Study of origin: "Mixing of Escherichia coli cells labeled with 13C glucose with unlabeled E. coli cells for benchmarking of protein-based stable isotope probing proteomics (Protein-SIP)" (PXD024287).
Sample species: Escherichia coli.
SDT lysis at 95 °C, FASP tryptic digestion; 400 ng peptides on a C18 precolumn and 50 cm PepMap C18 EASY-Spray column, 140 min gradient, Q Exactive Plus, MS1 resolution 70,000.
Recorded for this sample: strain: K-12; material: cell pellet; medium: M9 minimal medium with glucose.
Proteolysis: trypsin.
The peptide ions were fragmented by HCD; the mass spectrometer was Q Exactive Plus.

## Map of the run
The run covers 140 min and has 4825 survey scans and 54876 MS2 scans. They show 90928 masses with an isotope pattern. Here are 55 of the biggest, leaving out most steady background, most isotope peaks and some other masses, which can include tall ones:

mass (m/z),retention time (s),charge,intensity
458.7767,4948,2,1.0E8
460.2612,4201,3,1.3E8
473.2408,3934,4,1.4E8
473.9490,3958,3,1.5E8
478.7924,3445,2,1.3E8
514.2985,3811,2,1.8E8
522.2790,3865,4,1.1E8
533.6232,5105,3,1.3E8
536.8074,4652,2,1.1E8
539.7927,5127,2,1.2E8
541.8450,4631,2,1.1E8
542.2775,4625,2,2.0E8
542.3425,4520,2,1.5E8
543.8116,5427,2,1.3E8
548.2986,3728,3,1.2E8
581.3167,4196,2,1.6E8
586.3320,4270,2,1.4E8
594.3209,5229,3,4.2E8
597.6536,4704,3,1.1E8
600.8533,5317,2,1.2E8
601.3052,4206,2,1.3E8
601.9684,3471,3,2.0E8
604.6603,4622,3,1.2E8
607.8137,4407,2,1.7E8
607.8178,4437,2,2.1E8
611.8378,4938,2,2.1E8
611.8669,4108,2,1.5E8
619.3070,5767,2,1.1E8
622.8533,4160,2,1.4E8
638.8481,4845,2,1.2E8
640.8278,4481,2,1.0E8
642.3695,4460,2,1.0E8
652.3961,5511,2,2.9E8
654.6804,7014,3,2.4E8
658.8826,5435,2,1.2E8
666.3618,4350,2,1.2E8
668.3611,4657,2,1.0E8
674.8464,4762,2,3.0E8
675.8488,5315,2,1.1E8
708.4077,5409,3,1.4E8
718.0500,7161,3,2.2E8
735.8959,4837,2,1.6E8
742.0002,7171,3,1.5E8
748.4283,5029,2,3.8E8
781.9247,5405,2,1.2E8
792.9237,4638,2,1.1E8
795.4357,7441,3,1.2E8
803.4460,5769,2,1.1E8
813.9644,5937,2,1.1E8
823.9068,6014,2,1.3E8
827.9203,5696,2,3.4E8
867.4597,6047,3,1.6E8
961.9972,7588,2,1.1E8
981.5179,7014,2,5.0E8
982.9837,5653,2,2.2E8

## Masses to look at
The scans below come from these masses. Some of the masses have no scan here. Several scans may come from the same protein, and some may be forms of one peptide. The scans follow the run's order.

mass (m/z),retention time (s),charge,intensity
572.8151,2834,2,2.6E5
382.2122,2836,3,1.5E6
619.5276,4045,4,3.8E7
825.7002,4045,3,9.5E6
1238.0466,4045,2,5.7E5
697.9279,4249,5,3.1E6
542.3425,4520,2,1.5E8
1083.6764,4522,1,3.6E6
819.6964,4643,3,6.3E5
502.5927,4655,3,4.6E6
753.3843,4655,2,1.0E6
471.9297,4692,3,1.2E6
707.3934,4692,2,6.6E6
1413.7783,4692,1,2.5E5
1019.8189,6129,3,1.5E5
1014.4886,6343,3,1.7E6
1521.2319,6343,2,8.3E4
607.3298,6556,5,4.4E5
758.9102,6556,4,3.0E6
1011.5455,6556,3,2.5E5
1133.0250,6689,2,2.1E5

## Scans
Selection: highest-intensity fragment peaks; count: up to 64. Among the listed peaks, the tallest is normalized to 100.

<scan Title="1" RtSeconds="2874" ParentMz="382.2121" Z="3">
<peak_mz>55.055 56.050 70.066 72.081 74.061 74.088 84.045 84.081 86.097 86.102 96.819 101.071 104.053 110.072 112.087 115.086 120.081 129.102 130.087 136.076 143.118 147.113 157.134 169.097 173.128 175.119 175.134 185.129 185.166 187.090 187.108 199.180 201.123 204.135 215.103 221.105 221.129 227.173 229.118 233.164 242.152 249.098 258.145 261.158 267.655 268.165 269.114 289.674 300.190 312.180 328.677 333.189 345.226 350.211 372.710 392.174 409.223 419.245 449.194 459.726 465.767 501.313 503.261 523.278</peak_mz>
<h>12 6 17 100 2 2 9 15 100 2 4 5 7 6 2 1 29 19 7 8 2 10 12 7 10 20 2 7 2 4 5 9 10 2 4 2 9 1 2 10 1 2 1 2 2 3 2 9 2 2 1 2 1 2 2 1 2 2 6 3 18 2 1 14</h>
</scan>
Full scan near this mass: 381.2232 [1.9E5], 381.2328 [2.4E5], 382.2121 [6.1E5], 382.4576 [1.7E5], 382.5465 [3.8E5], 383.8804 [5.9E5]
Top hit: VDLQNRPFR [0.95]
Protein: Thioredoxin reductase (trxB, P0A9P5)
Identified fragments: y1 175.119, y3 419.245, y6++ 409.223, y7++ 465.767, y8++ 523.278, b2 215.103, a2 187.108, a3 300.190, int(DL-CO) 201.123, int(DL) 229.118, int(LQ) 242.152, imm. P 70.066, imm. V 72.081, imm. Q-NH3 84.045, imm. L/I 86.097, imm. Q 101.071, imm. R-NH3 112.087, imm. F 120.081

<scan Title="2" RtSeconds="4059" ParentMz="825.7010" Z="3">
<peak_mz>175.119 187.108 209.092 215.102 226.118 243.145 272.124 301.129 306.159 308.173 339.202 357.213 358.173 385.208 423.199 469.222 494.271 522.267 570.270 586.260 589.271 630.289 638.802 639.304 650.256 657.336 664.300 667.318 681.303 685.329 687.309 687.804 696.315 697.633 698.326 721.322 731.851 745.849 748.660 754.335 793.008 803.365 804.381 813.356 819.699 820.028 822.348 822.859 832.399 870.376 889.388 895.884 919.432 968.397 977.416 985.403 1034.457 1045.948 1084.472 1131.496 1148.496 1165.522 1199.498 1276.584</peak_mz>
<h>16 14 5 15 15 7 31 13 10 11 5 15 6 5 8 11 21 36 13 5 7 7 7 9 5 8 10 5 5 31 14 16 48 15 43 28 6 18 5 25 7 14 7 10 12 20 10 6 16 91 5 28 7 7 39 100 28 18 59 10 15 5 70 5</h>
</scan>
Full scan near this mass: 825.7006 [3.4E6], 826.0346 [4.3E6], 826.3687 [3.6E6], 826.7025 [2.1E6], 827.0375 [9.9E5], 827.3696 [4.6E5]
Top hit: VDGLHYFSDNKDVDGDQTYMR [0.99]
Protein: Outer membrane porin C (ompC, P06996)
Identified fragments: y1 175.119, y2 306.159, y3 469.222, y4 570.270, y5 698.326, y6 813.356, y7 870.376, y8 985.403, y9 1084.472, y10 1199.498, y11++ 664.300, y12++ 721.322, y14++ 822.348, y15++ 895.884, y16++ 977.416, y17++ 1045.948, y19+++ 754.335, b2 215.102, b3 272.124, b4 385.208, b5 522.267, b6 685.329, b7 832.399, b8 919.432, b9 1034.457, b10 1148.496, b11 1276.584, b11++ 638.802, b12++ 696.315, b13++ 745.849, b14++ 803.365, b16++ 889.388, y5-NH3 681.303, b6-H2O 667.318, b11-NH3++ 630.289, b12-H2O++ 687.309, b12-NH3++ 687.804, b15-H2O++ 822.859, a2 187.108, a4 357.213, a5 494.271, a6 657.336, precursor-H2O+++ 819.699, precursor-NH3+++ 820.028, int(NK) 243.145, int(HY) 301.129, int(GLH) 308.173, int(DNK) 358.173, int(DGLH) 423.199, b11++ iso1 639.304

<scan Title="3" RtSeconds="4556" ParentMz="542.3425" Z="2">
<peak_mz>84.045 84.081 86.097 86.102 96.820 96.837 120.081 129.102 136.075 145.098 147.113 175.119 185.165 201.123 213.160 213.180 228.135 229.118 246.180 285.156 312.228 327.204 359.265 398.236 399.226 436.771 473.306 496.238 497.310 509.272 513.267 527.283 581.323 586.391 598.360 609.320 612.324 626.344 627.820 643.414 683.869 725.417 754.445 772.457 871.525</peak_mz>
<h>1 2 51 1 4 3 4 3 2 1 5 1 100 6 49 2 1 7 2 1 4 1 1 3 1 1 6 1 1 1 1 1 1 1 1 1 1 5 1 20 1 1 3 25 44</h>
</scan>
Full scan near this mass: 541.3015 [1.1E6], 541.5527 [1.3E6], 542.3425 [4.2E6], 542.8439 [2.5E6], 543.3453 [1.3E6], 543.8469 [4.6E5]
Top hit: VIVEGINLVK [0.99]
Protein: Large ribosomal subunit protein uL24 (rplX, P60625)
Identified fragments: y1 147.113, y2 246.180, y3 359.265, y4 473.306, y5 586.391, y6 643.414, y7 772.457, y8 871.525, b2 213.160, b3 312.228, b7 725.417, y1-H2O 129.102, y7-H2O 754.445, a2 185.165, int(VE-CO) 201.123, int(IN) 228.135, int(VE) 229.118, int(GIN) 285.156, int(NLV) 327.204, int(IVEG) 399.226, imm. E-H2O 84.045, imm. K-NH3 84.081, imm. L/I 86.097

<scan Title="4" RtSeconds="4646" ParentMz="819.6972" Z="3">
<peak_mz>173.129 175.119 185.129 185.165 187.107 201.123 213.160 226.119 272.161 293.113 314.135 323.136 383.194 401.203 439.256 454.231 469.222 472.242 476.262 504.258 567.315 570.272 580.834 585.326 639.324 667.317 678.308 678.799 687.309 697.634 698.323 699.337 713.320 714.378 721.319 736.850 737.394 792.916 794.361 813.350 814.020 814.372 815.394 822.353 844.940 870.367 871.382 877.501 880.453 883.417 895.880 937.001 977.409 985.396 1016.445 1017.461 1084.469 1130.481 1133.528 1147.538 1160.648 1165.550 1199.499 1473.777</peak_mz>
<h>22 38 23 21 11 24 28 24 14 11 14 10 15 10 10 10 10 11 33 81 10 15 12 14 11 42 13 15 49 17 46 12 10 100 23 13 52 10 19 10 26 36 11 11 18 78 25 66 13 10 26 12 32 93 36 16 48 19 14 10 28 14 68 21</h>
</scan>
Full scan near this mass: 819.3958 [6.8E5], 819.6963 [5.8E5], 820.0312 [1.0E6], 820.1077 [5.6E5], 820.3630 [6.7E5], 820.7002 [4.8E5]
Compared with scan 2, this peptide measures about 18.01 Da lighter. The peaks in common include scan 2's y7, y8, y9, y10, y12++, y14++, y15++ and y16++. Shifted by that mass: that scan's b5 to 504.258, b6 to 667.317, b7 to 814.372, b9 to 1016.445, b10 to 1130.481.
Top hit: VD[Dehydrated]GLHYFSDNKDVDGDQTYMR [0.85]
Protein: Outer membrane porin C (ompC, P06996)
Identified fragments: y1 175.119, y3 469.222, y4 570.272, y5 698.323, y6 813.350, y7 870.367, y8 985.396, y9 1084.469, y10 1199.499, y12++ 721.319, y14++ 822.353, y15++ 895.880, y16++ 977.409, b5 504.258, b6 667.317, b7 814.372, b9 1016.445, b10 1130.481, b12++ 687.309, b13++ 736.850, b14++ 794.361, b8-H2O 883.417, b12-H2O++ 678.308, b12-NH3++ 678.799, b16-H2O++ 871.382, a3 226.119, a5 476.262, a6 639.324, precursor-NH3+++ 814.020

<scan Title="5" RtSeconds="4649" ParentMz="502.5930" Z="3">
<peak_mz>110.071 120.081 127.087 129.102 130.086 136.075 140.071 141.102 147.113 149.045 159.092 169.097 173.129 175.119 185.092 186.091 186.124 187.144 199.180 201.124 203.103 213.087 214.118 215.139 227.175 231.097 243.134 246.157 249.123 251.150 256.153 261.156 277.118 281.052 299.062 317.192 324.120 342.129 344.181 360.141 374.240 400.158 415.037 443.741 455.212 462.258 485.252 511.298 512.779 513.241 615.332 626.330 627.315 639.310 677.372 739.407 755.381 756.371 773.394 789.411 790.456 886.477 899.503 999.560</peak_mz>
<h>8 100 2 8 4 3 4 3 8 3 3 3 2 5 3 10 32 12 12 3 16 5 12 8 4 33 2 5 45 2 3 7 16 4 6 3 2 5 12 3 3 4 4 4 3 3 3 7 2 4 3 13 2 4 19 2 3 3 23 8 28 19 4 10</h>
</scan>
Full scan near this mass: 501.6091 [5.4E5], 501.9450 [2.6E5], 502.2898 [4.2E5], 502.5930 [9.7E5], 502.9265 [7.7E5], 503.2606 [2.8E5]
Top hit: FETEIIFDHINK [0.99]
Protein: Thioredoxin reductase (trxB, P0A9P5)
Identified fragments: y1 147.113, y2 261.156, y3 374.240, y4 511.298, y4++ 256.153, y5 626.330, y6 773.394, y7 886.477, y7++ 443.741, y8 999.560, y10++ 615.332, b2 277.118, y1-H2O 129.102, y1-NH3 130.086, y6-H2O 755.381, y6-NH3 756.371, a2 249.123, int(II-CO) 199.180, int(ET-CO) 203.103, int(ET-H2O) 213.087, int(EI-CO) 215.139, int(II) 227.175, int(ET) 231.097, int(EI) 243.134, int(HI) 251.150, int(ETE-H2O) 342.129, int(TEI) 344.181, int(ETE) 360.141, imm. H 110.071, imm. F 120.081

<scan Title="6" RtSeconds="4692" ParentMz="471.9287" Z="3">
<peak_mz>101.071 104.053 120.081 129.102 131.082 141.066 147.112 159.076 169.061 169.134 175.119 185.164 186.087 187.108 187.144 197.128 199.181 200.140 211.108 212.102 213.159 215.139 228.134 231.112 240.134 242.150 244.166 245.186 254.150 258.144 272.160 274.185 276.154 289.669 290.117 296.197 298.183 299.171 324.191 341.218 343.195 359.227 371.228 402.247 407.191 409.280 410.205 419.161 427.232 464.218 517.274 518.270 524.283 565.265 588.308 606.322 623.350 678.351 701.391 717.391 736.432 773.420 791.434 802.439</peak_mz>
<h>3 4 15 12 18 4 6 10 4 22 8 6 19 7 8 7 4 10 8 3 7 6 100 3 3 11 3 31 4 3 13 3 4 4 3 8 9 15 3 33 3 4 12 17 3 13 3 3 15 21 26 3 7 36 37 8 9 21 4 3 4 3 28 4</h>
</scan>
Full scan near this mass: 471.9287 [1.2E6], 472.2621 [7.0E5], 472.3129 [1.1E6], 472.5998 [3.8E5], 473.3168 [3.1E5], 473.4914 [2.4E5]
Top hit: ANLQPVLITGMEK [0.99]
Protein: Thioredoxin reductase (trxB, P0A9P5)
Identified fragments: y1 147.112, y2 276.154, y3 407.191, y4 464.218, y5 565.265, y6 678.351, y7 791.434, b2 186.087, b3 299.171, b4 427.232, b5 524.283, b6 623.350, b7 736.432, y1-H2O 129.102, y2-H2O 258.144, y7-H2O 773.420, b2-NH3 169.061, b4-NH3 410.205, b6-NH3 606.322, int(ITG-H2O) 254.150, int(ITG) 272.160, int(TGM) 290.117, int(TGME) 419.161, imm. Q 101.071, imm. M 104.053

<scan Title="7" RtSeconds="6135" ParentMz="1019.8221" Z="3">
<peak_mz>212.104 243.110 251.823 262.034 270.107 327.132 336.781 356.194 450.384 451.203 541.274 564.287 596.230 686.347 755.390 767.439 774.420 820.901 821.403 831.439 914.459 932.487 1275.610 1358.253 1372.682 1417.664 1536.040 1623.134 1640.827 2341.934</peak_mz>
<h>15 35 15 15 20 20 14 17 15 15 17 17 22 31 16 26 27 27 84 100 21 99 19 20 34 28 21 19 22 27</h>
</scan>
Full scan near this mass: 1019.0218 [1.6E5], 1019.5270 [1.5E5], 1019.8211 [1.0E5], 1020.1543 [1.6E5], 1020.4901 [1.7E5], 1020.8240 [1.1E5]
Top hit: GGQLTTTTEVENWPGDPNDLTGPLLM[Oxidation]ER [0.90]
Protein: Thioredoxin reductase (trxB, P0A9P5)
Identified fragments: y3 451.203, y4 564.287, y6 774.420, y7 831.439, y8 932.487, y12++ 686.347, y15 1640.827, y15++ 820.901, b3 243.110, b4 356.194, b13 1417.664, y7-CH4SO 767.439, int(PN) 212.104, int(PGD) 270.107, int(DPN) 327.132, int(PGDPND) 596.230

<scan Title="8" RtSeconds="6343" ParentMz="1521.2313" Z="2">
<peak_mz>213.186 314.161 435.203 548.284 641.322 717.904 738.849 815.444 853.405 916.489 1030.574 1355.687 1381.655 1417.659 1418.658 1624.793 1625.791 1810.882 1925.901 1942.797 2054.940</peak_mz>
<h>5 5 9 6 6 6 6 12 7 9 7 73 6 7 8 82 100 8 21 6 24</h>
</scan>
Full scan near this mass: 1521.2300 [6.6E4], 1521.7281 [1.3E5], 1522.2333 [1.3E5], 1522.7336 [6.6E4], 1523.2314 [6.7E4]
Compared with scan 7, the neutral mass is about 16.00 Da lighter. The peaks in common include scan 7's b13. Shifted by that mass: that scan's y3 to 435.203, y4 to 548.284, y7 to 815.444, y8 to 916.489.
Top hit: GGQLTTTTEVENWPGDPNDLTGPLLMER [0.90]
Protein: Thioredoxin reductase (trxB, P0A9P5)
Identified fragments: y3 435.203, y4 548.284, y7 815.444, y8 916.489, y12 1355.687, y15 1624.793, y16 1810.882, b13 1417.659, b7-H2O 641.322, b13 iso1 1418.658, y15 iso1 1625.791

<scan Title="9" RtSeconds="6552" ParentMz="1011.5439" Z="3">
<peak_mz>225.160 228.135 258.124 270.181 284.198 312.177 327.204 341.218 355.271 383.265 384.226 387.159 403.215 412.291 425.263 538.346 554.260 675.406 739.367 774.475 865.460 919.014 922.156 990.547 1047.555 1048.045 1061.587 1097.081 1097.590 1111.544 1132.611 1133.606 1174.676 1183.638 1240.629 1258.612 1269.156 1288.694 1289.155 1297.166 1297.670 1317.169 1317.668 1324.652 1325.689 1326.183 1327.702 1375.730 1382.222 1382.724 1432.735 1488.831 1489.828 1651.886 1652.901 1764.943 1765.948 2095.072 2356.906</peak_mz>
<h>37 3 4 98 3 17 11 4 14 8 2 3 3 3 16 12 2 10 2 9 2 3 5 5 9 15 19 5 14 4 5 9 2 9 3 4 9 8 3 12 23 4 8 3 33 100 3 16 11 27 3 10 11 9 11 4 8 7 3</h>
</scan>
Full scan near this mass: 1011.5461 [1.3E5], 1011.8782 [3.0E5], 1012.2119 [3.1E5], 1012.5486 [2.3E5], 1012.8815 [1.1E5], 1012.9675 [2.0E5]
Top hit: VAVIGGGNTAVEEALYLSNIASEVHLIHR [0.99]
Protein: Thioredoxin reductase (trxB, P0A9P5)
Identified fragments: y2 312.177, y3 425.263, y4 538.346, y5 675.406, y6 774.475, y8 990.547, y9 1061.587, y10 1174.676, y11 1288.694, y12 1375.730, y13 1488.831, y14 1651.886, y18++ 1047.555, y19++ 1097.081, y20++ 1132.611, y24++ 1297.166, y25++ 1325.689, y26++ 1382.222, b3 270.181, b4 383.265, y25-NH3++ 1317.169, a4 355.271, int(NI) 228.135, int(AVI) 284.198, int(VIGG) 327.204, int(AVIG) 341.218, y24++ iso1 1297.670, y25-NH3++ iso1 1317.668, y25++ iso1 1326.183, y26++ iso1 1382.724, y13 iso1 1489.828, y14 iso1 1652.901

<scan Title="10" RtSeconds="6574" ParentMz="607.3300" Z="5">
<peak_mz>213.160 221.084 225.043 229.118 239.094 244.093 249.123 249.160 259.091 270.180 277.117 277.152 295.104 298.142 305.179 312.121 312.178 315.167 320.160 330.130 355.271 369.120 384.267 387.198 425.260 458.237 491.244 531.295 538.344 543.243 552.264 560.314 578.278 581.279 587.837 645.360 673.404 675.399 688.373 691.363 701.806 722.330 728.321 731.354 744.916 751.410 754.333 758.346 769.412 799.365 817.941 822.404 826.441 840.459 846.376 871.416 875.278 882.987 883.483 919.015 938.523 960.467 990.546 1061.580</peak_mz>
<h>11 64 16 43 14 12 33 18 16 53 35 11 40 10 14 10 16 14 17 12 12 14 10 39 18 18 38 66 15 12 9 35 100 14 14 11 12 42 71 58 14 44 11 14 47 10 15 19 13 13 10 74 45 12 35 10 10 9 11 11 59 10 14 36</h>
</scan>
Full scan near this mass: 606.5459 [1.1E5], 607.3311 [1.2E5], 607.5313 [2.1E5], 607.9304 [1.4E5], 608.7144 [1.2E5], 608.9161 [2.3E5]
The same neutral mass as scan 9, at another charge and at about the same time. Shared peaks include scan 9's b3, y2, y3, y4, y5, y8 and y9.
Top hit: VAVIGGGNTAVEEALYLSNIASEVHLIHR [0.99]
Protein: Thioredoxin reductase (trxB, P0A9P5)
Identified fragments: y2 312.178, y3 425.260, y4 538.344, y5 675.399, y8 990.546, y9 1061.580, y9++ 531.295, y10++ 587.837, y12++ 688.373, y13++ 744.916, y14++ 826.441, y15++ 882.987, b3 270.180, b9 769.412, b10 840.459, y14-NH3++ 817.941, b9-H2O 751.410, int(EEA-H2O) 312.121, int(LSN) 315.167, int(EEA) 330.130, y15++ iso1 883.483

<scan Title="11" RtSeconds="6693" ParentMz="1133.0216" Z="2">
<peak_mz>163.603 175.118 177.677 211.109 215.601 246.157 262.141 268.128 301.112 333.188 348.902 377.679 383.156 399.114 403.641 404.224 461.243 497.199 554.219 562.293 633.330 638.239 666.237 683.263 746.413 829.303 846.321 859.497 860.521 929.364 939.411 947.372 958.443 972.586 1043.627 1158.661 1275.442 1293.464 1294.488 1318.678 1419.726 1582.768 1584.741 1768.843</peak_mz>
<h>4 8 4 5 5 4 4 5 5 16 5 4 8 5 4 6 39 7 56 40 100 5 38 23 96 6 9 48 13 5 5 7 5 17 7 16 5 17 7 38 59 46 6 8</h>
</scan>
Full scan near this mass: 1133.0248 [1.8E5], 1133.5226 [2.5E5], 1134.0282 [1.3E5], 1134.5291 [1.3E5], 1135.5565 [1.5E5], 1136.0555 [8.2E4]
Top hit: LN[Ammonia-loss]GDNGEYTC[Carbamidomethyl]DALIIATGASAR [0.70]
Protein: Thioredoxin reductase (trxB, P0A9P5), if the peptide is right
Identified fragments: y1 175.118, y2 246.157, y3 333.188, y4 404.224, y5 461.243, y6 562.293, y7 633.330, y8 746.413, y9 859.497, y10 972.586, y11 1043.627, y12 1158.661, y13 1318.678, y14 1419.726, y15 1582.768, y17 1768.843, b2 211.109, b3 268.128, b4 383.156, b5 497.199, b6 554.219, b7 683.263, b8 846.321, b9 947.372, b12 1293.464, b7-NH3 666.237, b8-NH3 829.303, b9-H2O 929.364, b12-H2O 1275.442, int(NGE) 301.112

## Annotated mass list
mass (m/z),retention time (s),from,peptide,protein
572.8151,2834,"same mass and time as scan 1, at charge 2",VDLQNRPFR,trxB
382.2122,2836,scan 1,VDLQNRPFR,trxB
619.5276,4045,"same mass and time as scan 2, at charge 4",VDGLHYFSDNKDVDGDQTYMR,ompC
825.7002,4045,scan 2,VDGLHYFSDNKDVDGDQTYMR,ompC
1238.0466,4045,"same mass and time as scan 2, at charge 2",VDGLHYFSDNKDVDGDQTYMR,ompC
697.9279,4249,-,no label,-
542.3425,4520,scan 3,VIVEGINLVK,rplX
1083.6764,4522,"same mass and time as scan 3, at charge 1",VIVEGINLVK,rplX
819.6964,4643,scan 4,VD[Dehydrated]GLHYFSDNKDVDGDQTYMR,ompC
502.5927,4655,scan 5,FETEIIFDHINK,trxB
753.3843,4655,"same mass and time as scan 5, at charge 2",FETEIIFDHINK,trxB
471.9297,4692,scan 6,ANLQPVLITGMEK,trxB
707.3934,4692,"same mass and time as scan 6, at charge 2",ANLQPVLITGMEK,trxB
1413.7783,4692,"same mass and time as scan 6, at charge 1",ANLQPVLITGMEK,trxB
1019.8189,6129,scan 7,GGQLTTTTEVENWPGDPNDLTGPLLM[Oxidation]ER,trxB
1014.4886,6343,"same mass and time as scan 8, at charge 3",GGQLTTTTEVENWPGDPNDLTGPLLMER,trxB
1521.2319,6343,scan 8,GGQLTTTTEVENWPGDPNDLTGPLLMER,trxB
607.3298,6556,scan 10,VAVIGGGNTAVEEALYLSNIASEVHLIHR,trxB
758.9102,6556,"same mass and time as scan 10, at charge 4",VAVIGGGNTAVEEALYLSNIASEVHLIHR,trxB
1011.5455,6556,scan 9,VAVIGGGNTAVEEALYLSNIASEVHLIHR,trxB
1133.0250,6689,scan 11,LN[Ammonia-loss]GDNGEYTC[Carbamidomethyl]DALIIATGASAR (uncertain),"trxB, if the peptide is right"

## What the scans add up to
- Scans 1, 5, 6, 7, 8, 9 and 10: 5 peptides of Thioredoxin reductase (trxB, P0A9P5). These scans cover residues 28-68, 76-96 and 149-177 of its 321 residues. Scan 11 may belong here too.